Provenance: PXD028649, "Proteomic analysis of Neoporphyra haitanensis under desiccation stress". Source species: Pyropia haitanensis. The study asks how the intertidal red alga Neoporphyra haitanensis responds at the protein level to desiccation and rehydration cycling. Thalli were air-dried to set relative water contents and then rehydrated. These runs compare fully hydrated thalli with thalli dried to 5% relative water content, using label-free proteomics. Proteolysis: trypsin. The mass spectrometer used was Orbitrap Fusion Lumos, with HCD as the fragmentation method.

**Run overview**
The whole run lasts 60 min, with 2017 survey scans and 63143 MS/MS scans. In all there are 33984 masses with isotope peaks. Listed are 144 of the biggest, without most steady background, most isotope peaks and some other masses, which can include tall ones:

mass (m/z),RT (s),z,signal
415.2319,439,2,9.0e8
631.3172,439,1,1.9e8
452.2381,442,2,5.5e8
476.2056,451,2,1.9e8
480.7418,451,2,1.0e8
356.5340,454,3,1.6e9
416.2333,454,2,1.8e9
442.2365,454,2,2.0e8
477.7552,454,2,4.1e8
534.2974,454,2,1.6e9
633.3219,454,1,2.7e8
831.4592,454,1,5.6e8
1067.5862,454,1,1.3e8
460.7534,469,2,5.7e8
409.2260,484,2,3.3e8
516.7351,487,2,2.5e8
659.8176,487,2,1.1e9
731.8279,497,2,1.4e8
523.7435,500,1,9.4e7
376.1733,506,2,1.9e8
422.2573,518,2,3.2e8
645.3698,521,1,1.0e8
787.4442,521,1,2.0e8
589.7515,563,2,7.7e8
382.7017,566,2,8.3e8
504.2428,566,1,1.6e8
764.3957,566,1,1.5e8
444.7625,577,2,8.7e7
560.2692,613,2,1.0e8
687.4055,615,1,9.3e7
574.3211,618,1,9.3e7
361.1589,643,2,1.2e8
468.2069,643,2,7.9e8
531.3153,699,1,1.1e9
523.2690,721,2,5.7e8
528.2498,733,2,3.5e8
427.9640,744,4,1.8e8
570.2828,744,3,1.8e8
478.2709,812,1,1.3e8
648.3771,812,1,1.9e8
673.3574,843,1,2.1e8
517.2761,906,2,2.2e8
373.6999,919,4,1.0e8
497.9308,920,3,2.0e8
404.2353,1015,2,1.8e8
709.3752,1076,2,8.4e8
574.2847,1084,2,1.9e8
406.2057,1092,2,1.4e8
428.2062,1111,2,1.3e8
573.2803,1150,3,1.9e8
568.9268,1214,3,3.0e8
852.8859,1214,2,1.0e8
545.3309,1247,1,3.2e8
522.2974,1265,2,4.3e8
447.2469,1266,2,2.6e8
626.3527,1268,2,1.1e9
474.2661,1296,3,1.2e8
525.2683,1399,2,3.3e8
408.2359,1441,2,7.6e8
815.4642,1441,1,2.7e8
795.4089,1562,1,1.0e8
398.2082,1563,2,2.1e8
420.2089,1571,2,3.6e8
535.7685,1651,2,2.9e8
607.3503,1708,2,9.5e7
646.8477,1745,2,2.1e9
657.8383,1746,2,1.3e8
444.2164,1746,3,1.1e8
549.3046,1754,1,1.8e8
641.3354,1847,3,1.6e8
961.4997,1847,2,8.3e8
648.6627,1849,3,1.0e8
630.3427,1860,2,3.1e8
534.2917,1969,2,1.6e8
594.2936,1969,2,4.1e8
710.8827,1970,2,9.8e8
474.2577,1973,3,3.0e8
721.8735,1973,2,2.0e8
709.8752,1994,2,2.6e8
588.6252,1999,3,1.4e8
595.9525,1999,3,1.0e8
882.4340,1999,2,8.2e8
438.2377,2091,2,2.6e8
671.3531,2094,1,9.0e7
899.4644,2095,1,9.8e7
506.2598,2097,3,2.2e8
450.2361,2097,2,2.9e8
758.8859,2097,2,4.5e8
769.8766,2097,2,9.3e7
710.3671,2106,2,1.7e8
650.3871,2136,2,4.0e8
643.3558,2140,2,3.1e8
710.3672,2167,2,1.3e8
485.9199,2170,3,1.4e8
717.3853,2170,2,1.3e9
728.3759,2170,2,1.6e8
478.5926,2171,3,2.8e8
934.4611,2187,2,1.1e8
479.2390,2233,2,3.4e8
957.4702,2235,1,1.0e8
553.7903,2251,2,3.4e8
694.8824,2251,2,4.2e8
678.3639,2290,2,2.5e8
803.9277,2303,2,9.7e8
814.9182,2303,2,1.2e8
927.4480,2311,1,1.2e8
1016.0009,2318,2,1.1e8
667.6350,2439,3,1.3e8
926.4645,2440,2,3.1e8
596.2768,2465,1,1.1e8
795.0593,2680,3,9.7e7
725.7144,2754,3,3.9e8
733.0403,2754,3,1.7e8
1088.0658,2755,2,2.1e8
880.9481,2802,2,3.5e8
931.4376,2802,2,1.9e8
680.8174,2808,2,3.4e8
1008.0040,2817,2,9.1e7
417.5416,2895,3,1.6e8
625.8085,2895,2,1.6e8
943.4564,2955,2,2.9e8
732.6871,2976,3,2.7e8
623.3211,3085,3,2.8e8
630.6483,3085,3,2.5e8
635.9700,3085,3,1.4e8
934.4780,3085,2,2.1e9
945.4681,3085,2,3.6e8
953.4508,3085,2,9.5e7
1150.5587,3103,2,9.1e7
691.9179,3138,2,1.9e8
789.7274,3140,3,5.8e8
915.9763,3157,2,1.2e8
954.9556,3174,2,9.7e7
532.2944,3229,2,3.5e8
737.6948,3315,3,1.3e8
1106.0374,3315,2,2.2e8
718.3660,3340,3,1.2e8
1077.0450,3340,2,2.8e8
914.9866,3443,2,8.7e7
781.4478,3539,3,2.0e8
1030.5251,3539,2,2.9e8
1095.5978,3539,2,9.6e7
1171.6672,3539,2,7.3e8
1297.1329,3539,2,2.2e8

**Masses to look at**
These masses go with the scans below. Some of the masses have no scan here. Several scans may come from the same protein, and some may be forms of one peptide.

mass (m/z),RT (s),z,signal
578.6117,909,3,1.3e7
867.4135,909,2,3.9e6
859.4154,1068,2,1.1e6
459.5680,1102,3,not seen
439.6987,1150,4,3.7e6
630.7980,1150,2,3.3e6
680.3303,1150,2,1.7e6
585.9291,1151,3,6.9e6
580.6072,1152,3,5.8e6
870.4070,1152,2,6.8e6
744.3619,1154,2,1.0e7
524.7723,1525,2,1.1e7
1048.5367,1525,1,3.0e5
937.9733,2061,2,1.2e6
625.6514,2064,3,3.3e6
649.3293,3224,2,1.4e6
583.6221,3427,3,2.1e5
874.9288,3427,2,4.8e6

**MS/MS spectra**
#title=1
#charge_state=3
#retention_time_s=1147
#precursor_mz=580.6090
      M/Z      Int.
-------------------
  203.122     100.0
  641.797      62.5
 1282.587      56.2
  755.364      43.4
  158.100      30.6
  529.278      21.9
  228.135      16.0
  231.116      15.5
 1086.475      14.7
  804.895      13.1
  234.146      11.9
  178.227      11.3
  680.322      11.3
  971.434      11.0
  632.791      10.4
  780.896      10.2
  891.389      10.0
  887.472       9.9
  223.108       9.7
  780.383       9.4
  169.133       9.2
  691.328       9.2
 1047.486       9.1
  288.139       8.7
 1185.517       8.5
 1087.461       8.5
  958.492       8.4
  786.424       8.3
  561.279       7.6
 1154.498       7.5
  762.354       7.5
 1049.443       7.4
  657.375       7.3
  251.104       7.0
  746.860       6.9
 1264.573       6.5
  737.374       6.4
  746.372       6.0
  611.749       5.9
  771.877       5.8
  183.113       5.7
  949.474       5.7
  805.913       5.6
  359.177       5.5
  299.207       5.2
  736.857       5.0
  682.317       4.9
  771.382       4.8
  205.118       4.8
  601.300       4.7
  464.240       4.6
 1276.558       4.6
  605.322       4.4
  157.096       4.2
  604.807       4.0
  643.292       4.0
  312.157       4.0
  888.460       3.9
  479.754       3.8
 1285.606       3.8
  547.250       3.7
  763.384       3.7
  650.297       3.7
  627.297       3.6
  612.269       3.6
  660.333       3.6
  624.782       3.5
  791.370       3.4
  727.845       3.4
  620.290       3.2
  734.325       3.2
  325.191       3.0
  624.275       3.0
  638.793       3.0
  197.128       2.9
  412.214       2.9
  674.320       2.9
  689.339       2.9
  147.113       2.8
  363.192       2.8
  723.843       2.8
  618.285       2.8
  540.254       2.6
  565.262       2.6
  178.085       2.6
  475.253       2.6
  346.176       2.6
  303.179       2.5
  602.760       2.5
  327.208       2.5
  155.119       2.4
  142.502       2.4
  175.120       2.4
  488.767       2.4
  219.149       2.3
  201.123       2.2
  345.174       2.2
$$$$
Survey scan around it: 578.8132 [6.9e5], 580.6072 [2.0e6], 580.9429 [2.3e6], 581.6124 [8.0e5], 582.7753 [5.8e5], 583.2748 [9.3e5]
Assignments: y1 (147.113), int(VG) (157.096), int(VP-CO) (169.133), int(VP) (197.128), a2 (203.122), int(VGA) (228.135), b2 (231.116), y2 (234.146), b3 (288.139), int(GAVP) (325.191), y3-H2O (345.174), b4 (359.177), y3 (363.192), y4 (464.240), y5 (601.300), y11-H2O²⁺ (632.791), b12²⁺ (638.793), y11²⁺ (641.797), b13-H2O²⁺ (680.322), y12-H2O²⁺ (682.317), y12²⁺ (691.328), y14²⁺ (755.364), a8 (763.384), b8 (791.370), y15²⁺ (804.895), y9 (1086.475), y10 (1185.517), y11-H2O (1264.573), b12 (1276.558), y11 (1282.587)
Suggested sequence: MVGAVPVDGYQHTESK with a sodium ion in place of a proton (+21.982 Da) (unlocalised) (highly likely, 90%)
From: Uncharacterized protein (I4F81_006699, A0ACC3C1X9, Pyropia yezoensis)

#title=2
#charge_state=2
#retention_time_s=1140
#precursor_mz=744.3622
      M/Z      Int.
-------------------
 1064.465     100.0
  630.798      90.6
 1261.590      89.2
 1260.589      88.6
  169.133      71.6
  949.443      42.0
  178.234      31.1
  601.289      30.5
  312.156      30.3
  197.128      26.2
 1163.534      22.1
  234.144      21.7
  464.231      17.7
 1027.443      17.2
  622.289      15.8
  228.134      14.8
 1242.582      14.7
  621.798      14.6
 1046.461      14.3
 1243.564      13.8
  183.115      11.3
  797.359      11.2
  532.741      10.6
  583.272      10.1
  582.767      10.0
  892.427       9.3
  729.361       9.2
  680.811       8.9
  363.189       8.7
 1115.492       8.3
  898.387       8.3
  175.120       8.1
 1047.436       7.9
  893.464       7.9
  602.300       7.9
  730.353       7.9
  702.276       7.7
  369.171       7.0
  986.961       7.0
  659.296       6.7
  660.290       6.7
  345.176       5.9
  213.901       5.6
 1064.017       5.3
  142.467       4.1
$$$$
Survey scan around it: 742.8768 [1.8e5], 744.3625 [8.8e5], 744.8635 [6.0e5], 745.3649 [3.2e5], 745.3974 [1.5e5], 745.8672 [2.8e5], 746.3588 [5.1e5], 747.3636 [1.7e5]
Compared with scan 1, the neutral mass is about 252.10 Da lighter. Recurring here: scan 1's y2, y3, y4 and y5.
Assignments: int(VP-CO) (169.133), int(VP) (197.128), b3 (228.134), y2 (234.144), int(PVD) (312.156), y3-H2O (345.176), y3 (363.189), y4 (464.231), y9²⁺ (532.741), y5 (601.289), y11-H2O²⁺ (621.798), y11-NH3²⁺ (622.289), y11²⁺ (630.798), y6 (729.361), y7 (892.427), y8 (949.443), y9-H2O (1046.461), y9-NH3 (1047.436), y9 (1064.465), y10 (1163.534), y11-H2O (1242.582), y11-NH3 (1243.564), y11 (1260.589), y11 isotope (1261.590)
Suggested sequence: GAVPVDGYQHTESK (almost certain, 99%)
From: Uncharacterized protein (I4F81_006699, A0ACC3C1X9, Pyropia yezoensis)

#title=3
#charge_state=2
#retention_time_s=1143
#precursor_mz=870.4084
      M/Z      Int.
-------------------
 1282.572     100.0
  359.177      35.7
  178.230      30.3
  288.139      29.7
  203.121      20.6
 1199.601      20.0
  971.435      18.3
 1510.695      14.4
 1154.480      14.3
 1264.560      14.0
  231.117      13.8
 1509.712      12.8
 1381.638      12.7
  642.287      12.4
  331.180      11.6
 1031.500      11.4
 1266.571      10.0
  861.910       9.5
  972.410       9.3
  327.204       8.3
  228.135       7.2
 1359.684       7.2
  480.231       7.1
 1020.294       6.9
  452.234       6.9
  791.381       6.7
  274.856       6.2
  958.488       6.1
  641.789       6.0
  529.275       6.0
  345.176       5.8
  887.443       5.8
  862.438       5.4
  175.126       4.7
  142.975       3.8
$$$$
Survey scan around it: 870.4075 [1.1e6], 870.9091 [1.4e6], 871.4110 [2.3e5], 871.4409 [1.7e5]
Assignments: a2 (203.121), int(VGA) (228.135), b2 (231.117), b3 (288.139), int(VGAV) (327.204), a4 (331.180), b4 (359.177), y11²⁺ (641.789), y8 (971.435), y11-H2O (1264.560), y11 (1282.572), y12 (1381.638), y14 (1509.712)
Suggested sequence: MVGAVPVDGYQHTESK with a sodium ion in place of a proton (+21.982 Da); the site is not settled (about even, 40%)
From: Uncharacterized protein (I4F81_006699, A0ACC3C1X9, Pyropia yezoensis), if the peptide is right

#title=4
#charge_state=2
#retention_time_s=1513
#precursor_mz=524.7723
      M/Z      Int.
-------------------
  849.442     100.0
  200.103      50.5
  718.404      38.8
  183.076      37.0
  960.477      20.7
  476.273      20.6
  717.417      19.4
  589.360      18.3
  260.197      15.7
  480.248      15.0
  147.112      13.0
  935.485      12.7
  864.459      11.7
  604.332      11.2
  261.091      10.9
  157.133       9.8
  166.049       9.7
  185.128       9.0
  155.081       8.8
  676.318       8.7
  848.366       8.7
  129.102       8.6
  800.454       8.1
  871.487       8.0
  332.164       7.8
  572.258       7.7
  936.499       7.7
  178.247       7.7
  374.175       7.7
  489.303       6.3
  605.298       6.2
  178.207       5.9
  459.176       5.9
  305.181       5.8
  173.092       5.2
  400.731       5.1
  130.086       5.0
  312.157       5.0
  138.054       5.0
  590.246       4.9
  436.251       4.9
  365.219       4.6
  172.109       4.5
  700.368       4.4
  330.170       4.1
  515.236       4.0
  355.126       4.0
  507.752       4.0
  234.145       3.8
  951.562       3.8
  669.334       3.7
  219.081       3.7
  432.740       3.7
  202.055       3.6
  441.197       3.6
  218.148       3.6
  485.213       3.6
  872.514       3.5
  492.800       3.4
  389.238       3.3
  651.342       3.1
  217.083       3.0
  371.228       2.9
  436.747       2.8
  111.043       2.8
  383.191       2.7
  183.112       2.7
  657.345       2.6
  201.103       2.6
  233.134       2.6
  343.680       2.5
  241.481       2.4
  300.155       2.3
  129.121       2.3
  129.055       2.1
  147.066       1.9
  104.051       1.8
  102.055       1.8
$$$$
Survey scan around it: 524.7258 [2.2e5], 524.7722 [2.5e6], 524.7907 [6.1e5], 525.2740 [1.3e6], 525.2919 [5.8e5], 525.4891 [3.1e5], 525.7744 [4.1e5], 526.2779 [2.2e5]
Assignments: E immonium (102.055), M immonium (104.051), y1-H2O (129.102), y1-NH3 (130.086), y1 (147.112), a2 (172.109), b2-NH3 (183.076), b2 (200.103), int(SE) (217.083), y2 (260.197), int(ME) (261.091), y3-H2O (371.228), int(MEL) (374.175), y3 (389.238), y4 (476.273), y8-H2O²⁺ (480.248), y5 (589.360), y6 (718.404), y7 (849.442), y8-NH3 (960.477)
Suggested sequence: AQMELSEIK (almost certain, 99%)
From: Uncharacterized protein (I4F81_012116, A0ACC3CIN9, Pyropia yezoensis)
Probable second peptide in the scan: IAM[Oxidation]LDAIASK [z=2] - b2 (185.128), y2 (234.145), y3 (305.181), b3 (332.164), y5 (489.303), y6 (604.332), y7 (717.417), y9 (935.485)

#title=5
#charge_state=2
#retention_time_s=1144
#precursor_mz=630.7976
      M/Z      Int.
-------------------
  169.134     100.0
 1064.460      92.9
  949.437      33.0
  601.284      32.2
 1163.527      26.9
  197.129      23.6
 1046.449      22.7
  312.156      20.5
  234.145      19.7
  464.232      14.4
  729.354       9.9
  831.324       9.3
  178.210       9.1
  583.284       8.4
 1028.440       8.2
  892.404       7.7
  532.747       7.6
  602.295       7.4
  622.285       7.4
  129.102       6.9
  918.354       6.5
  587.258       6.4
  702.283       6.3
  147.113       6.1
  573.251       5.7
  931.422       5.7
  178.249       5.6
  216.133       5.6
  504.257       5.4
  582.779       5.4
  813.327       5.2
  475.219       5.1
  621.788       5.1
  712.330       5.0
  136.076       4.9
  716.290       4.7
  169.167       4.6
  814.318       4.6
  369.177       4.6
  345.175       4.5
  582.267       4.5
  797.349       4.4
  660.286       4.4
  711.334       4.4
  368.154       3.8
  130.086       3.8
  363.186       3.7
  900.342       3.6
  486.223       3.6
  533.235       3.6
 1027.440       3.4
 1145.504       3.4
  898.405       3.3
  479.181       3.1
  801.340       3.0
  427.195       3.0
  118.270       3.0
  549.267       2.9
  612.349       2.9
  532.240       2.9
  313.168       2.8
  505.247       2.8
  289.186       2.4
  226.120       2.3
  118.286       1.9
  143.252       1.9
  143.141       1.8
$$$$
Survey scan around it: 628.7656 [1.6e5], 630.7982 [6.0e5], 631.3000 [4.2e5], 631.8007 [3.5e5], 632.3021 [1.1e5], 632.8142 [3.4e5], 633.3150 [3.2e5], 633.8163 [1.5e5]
Against scan 2, the neutral mass is about 227.13 Da lighter. The peaks in common include that scan's y2, y3, y4, y5, y6, y8, y9 and y10.
Assignments: y1-H2O (129.102), y1-NH3 (130.086), Y immonium (136.076), y1 (147.113), a2 (169.134), b2 (197.129), y2-H2O (216.133), y2 (234.145), b3 (312.156), y3-H2O (345.175), y3 (363.186), int(HTE) (368.154), b4 (369.177), y4 (464.232), y8²⁺ (475.219), b5 (532.240), y10²⁺ (582.267), y5-H2O (583.284), y5 (601.284), precursor-H2O²⁺ (621.788), precursor-NH3²⁺ (622.285), b6 (660.286), y6-H2O (711.334), y6-NH3 (712.330), y6 (729.354), b7 (797.349), y7 (892.404), b8 (898.405), y8-H2O (931.422), y8 (949.437), b9 (1027.440), y9-H2O (1046.449), y9 (1064.460), y10-H2O (1145.504), y10 (1163.527)
Suggested sequence: PVDGYQHTESK (almost certain, 99%)
From: Uncharacterized protein (I4F81_006699, A0ACC3C1X9, Pyropia yezoensis)

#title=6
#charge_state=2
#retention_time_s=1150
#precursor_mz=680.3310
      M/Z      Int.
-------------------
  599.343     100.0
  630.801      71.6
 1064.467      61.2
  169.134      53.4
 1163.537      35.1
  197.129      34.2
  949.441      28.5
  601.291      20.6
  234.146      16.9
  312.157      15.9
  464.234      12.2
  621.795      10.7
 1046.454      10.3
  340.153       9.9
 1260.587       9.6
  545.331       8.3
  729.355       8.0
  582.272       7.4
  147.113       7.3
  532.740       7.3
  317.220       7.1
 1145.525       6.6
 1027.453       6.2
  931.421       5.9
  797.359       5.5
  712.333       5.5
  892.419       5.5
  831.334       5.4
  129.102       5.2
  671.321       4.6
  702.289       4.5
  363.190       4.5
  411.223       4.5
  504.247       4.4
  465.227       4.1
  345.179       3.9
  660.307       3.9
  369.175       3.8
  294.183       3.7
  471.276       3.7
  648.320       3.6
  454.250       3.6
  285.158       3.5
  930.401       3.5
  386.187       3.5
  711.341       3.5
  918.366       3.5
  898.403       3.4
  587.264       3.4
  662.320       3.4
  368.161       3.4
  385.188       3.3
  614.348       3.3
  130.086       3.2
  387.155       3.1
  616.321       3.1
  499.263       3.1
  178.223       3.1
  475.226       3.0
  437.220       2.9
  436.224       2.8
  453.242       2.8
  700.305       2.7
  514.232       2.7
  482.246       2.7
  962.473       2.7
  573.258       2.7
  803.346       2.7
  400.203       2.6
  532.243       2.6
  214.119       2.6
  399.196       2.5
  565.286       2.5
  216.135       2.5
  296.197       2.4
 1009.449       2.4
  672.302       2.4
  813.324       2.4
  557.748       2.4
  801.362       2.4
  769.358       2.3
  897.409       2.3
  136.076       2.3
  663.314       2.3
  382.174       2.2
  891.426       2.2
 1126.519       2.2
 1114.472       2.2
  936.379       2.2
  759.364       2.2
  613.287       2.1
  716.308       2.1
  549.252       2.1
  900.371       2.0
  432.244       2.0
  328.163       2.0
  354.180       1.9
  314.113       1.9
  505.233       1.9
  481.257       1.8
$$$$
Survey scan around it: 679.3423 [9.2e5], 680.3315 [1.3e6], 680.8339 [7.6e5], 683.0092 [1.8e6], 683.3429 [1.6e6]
Relative to scan 5, the neutral mass is about 99.07 Da heavier. The two peak together, so the shorter may have broken off the longer in the ion source. The peaks in common include that scan's y5, y6, y7, y8, y8²⁺, y9, y10 and y10²⁺. Shifted by that mass: scan 5's b2 to 296.197 (b3 here), b3 to 411.223 (b4 here), b6 to 759.364 (b7 here), b9 to 1126.519 (b10 here).
Assignments: y1-H2O (129.102), y1-NH3 (130.086), Y immonium (136.076), y1 (147.113), a2 (169.134), b2 (197.129), y2-H2O (216.135), y2 (234.146), b3 (296.197), int(PVD) (312.157), y3-H2O (345.179), y3 (363.190), b4 (411.223), y4 (464.234), y8²⁺ (475.226), int(PVDGY) (532.243), y9²⁺ (532.740), y10²⁺ (582.272), y5 (601.291), y11-H2O²⁺ (621.795), y11²⁺ (630.801), precursor-H2O²⁺ (671.321), y6-H2O (711.341), y6-NH3 (712.333), y6 (729.355), b7 (759.364), y7 (892.419), y8-H2O (931.421), y8 (949.441), y9-H2O (1046.454), y9 (1064.467), b10 (1126.519), y10-H2O (1145.525), y10 (1163.537), y11 (1260.587)
Suggested sequence: VPVDGYQHTESK (almost certain, 99%)
From: Uncharacterized protein (I4F81_006699, A0ACC3C1X9, Pyropia yezoensis)

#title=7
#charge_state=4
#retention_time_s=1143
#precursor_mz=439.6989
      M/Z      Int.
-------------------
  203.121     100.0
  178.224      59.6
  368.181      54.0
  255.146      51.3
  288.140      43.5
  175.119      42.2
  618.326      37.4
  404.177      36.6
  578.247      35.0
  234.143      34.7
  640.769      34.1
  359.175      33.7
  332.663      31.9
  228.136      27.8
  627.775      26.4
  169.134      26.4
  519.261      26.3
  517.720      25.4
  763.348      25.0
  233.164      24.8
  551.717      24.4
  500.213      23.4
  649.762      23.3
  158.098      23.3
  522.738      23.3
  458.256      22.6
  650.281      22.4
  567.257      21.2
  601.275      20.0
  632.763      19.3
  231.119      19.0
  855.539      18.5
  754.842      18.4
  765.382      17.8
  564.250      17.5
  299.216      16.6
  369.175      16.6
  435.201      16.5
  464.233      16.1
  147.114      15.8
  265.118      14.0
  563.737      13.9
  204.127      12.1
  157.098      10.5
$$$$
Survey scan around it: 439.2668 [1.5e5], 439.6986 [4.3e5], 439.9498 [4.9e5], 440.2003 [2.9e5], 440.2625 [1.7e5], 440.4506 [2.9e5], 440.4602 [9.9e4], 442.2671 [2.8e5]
Compared with scan 1, the neutral mass is about 15.96 Da heavier. The peaks in common include scan 1's b2, b3, b4, y1, y2 and y4. Moved by the same mass, divided by the ion's charge: that scan's y11²⁺ to 649.762, y14²⁺ to 763.348.
Assignments: y1 (147.114), a2 (203.121), int(VGA) (228.136), b2 (231.119), y2 (234.143), b3 (288.140), b4 (359.175), precursor-H2O⁴⁺ (435.201), y4 (464.233), y9²⁺ (551.717), y11-H2O²⁺ (640.769), y11²⁺ (649.762), y14²⁺ (763.348)
Suggested sequence: MVGAVPVDGYQHTESK with a calcium ion in place of two protons (+37.947 Da); the site is not settled (highly likely, 90%)
From: Uncharacterized protein (I4F81_006699, A0ACC3C1X9, Pyropia yezoensis)

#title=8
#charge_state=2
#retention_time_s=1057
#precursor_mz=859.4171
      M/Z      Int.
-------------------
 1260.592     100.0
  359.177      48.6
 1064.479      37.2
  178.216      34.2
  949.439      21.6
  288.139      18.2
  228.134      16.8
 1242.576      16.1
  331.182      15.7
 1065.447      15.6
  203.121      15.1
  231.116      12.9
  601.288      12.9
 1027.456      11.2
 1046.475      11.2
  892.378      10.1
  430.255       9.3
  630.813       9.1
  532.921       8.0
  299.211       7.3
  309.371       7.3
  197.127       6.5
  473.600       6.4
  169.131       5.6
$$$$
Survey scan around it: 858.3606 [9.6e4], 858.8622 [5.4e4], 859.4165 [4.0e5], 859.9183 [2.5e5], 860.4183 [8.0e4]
Compared with scan 1, this peptide measures about 21.99 Da lighter. Recurring here: that scan's b2, b3, b4 and y5. Moved by the same mass: that scan's y9 to 1064.479, y11 to 1260.592.
Assignments: int(VP) (197.127), a2 (203.121), int(VGA) (228.134), b2 (231.116), b3 (288.139), a4 (331.182), b4 (359.177), y5 (601.288), y8 (949.439), y9 (1064.479), y11-H2O (1242.576), y11 (1260.592)
Suggested sequence: MVGAVPVDGYQHTESK (highly likely, 90%)
From: Uncharacterized protein (I4F81_006699, A0ACC3C1X9, Pyropia yezoensis)

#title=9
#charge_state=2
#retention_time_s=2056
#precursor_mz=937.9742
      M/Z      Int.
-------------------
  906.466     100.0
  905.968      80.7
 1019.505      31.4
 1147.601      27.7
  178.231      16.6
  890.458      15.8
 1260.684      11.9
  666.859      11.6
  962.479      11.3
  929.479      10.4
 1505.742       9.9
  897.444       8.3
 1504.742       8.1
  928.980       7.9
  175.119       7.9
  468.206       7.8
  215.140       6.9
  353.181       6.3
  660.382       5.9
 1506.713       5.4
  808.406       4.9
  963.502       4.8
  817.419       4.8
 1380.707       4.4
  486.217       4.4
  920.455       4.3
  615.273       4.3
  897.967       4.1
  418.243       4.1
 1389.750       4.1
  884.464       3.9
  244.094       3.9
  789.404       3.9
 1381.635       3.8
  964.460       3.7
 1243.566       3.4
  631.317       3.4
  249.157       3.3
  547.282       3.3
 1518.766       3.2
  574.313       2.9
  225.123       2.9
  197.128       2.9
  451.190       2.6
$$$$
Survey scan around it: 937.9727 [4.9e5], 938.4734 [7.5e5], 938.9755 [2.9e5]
Assignments: y1 (175.119), a2 (215.140), b2-H2O (225.123), b3-H2O (353.181), y4 (418.243), b4-H2O (468.206), b4 (486.217), y5 (547.282), y10²⁺ (574.313), b5 (615.273), y7 (789.404), y14-NH3²⁺ (808.406), y8 (890.458), precursor-H2O²⁺ (928.980), precursor-H2O²⁺ isotope (929.479), y9 (1019.505), y10 (1147.601), y11 (1260.684), y12 (1389.750), y13 (1504.742), y13 isotope (1505.742)
Suggested sequence: ELQDELKETEIEATAR (almost certain, 99%)
From: Uncharacterized protein (I4F81_001209, A0ACC3BL05, Pyropia yezoensis)

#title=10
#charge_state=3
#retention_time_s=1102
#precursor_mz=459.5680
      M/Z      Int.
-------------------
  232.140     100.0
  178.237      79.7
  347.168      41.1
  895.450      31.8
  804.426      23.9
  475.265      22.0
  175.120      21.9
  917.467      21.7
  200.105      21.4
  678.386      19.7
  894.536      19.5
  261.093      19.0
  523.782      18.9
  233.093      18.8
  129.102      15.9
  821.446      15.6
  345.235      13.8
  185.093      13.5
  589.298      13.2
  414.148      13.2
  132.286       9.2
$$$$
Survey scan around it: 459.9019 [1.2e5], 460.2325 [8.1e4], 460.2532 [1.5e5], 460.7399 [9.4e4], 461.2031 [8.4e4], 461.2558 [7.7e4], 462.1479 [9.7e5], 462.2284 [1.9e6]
Against scan 4, this peptide measures about 328.15 Da heavier. Recurring here: scan 4's b2. Moved by the same mass: scan 4's y1 to 475.265 (y4 here), y4 to 804.426 (y7 here).
Assignments: y1 (175.120), b2 (200.105), y2 (232.140), int(ME) (261.093), y3 (347.168), y4 (475.265), y9²⁺ (523.782), y10²⁺ (589.298), y7 (804.426)
Suggested sequence: AQMELSEIKN[Deamidated]GR (almost certain, 99%)
From: Uncharacterized protein (I4F81_012116, A0ACC3CIN9, Pyropia yezoensis)

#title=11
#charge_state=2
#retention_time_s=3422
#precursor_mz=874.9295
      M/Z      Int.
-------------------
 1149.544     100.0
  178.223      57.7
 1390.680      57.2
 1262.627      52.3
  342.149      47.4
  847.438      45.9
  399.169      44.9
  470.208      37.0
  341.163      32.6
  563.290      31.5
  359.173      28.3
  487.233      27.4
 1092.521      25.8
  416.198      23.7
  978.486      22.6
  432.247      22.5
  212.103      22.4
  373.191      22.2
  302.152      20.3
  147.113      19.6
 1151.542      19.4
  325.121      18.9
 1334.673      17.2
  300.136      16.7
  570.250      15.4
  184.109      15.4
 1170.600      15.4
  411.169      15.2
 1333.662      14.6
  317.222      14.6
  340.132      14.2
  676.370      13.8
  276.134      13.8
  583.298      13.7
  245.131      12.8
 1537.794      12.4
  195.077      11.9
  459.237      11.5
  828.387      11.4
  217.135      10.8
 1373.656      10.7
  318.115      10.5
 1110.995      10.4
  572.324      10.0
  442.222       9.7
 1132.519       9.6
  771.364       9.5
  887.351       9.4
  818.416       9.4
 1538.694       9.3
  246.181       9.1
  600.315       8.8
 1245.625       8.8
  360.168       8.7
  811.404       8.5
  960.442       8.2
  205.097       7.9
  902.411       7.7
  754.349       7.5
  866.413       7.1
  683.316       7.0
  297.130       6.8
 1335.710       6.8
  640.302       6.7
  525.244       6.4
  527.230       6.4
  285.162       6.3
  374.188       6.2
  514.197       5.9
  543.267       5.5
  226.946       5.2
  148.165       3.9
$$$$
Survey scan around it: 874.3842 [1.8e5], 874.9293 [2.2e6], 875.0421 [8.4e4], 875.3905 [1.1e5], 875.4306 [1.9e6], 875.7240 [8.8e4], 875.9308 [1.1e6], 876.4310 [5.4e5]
Assignments: y1 (147.113), a2 (184.109), b2-NH3 (195.077), int(FG) (205.097), b2 (212.103), int(PF-CO) (217.135), int(PF) (245.131), y2 (246.181), int(FGA) (276.134), int(PFG) (302.152), y3 (317.222), int(MDA) (318.115), b3-H2O (341.163), b3-NH3 (342.149), b3 (359.173), int(PFGA) (373.191), b4-NH3 (399.169), b4 (416.198), y4 (432.247), a5 (459.237), b5-NH3 (470.208), b5 (487.233), y5 (563.290), a6 (572.324), b6-NH3 (583.298), b6 (600.315), b7-NH3 (640.302), y6 (676.370), b8-NH3 (754.349), b8 (771.364), y8 (847.438), precursor-NH3²⁺ (866.413), b9 (902.411), y9 (978.486), y10 (1092.521), y11-NH3 (1132.519), y11 (1149.544), y12 (1262.627), y13 (1333.662), y13 isotope (1334.673), y14-NH3 (1373.656), y14 (1390.680)
Suggested sequence: NPFGALGNMGNIMDAVK (almost certain, 99%)
From: Uncharacterized protein (I4F81_001209, A0ACC3BL05, Pyropia yezoensis)

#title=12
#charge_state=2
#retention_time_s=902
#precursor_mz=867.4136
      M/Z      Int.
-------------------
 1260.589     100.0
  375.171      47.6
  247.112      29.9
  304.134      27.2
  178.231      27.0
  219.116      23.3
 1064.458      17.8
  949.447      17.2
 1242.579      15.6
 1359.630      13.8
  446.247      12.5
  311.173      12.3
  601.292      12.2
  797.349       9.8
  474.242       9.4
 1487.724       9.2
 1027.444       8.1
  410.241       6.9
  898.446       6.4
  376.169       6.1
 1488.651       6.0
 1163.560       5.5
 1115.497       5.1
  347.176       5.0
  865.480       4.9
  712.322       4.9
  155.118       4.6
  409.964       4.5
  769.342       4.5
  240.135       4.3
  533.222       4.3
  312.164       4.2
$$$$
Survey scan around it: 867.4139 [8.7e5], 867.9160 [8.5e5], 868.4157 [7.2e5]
Compared with scan 8, the neutral mass is about 15.99 Da heavier. Shared peaks include that scan's y5, y8, y9 and y11. Moved by the same mass: scan 8's b2 to 247.112, b3 to 304.134, b4 to 375.171.
Assignments: a2 (219.116), b3-CH4SO (240.135), b2 (247.112), b3 (304.134), b4-CH4SO (311.173), a4 (347.176), b4 (375.171), b5-CH4SO (410.241), a5 (446.247), b5 (474.242), y5 (601.292), y6-NH3 (712.322), y8 (949.447), y9 (1064.458), b11-H2O (1115.497), y11-H2O (1242.579), y11 (1260.589), y12 (1359.630), y14 (1487.724)
Suggested sequence: M[Oxidation]VGAVPVDGYQHTESK (highly likely, 90%)
From: Uncharacterized protein (I4F81_006699, A0ACC3C1X9, Pyropia yezoensis)

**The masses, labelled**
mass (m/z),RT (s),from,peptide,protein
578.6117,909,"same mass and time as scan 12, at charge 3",M[Oxidation]VGAVPVDGYQHTESK,Uncharacterized protein (A0ACC3C1X9)
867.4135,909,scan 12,M[Oxidation]VGAVPVDGYQHTESK,Uncharacterized protein (A0ACC3C1X9)
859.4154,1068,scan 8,MVGAVPVDGYQHTESK,Uncharacterized protein (A0ACC3C1X9)
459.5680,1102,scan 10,AQMELSEIKN[Deamidated]GR,Uncharacterized protein (A0ACC3CIN9)
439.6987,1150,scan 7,MVGAVPVDGYQHTESK with a calcium ion in place of two protons (+37.947 Da) (unlocalised),Uncharacterized protein (A0ACC3C1X9)
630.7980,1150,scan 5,PVDGYQHTESK,Uncharacterized protein (A0ACC3C1X9)
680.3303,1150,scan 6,VPVDGYQHTESK,Uncharacterized protein (A0ACC3C1X9)
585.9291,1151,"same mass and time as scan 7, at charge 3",MVGAVPVDGYQHTESK + a calcium ion in place of two protons (+37.947 Da) (site open),Uncharacterized protein (A0ACC3C1X9)
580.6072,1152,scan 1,"MVGAVPVDGYQHTESK, carrying a sodium ion in place of a proton (+21.982 Da) at an undetermined site",Uncharacterized protein (A0ACC3C1X9)
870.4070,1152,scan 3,"MVGAVPVDGYQHTESK and a sodium ion in place of a proton (+21.982 Da), position not fixed by the fragments (only a guess)","Uncharacterized protein (A0ACC3C1X9), if the peptide is right"
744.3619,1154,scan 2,GAVPVDGYQHTESK,Uncharacterized protein (A0ACC3C1X9)
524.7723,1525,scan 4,AQMELSEIK,Uncharacterized protein (A0ACC3CIN9)
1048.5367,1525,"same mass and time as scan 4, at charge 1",AQMELSEIK,Uncharacterized protein (A0ACC3CIN9)
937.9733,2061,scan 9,ELQDELKETEIEATAR,Uncharacterized protein (A0ACC3BL05)
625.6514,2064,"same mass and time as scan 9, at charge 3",ELQDELKETEIEATAR,Uncharacterized protein (A0ACC3BL05)
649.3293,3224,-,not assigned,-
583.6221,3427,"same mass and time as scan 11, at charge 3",NPFGALGNMGNIMDAVK,Uncharacterized protein (A0ACC3BL05)
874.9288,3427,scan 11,NPFGALGNMGNIMDAVK,Uncharacterized protein (A0ACC3BL05)

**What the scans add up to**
- Scans 1, 2, 5, 6, 7, 8 and 12: 4 peptides of Uncharacterized protein (I4F81_006699, A0ACC3C1X9, Pyropia yezoensis). These scans cover residues 172-187 of its 226 residues. Scan 3 may belong here too.
- Scans 4 and 10: 2 peptides of Uncharacterized protein (I4F81_012116, A0ACC3CIN9, Pyropia yezoensis). These scans cover residues 175-186 of its 221 residues.
- Scans 9 and 11: 2 peptides of Uncharacterized protein (I4F81_001209, A0ACC3BL05, Pyropia yezoensis). These scans cover residues 54-70 and 81-96 of its 316 residues.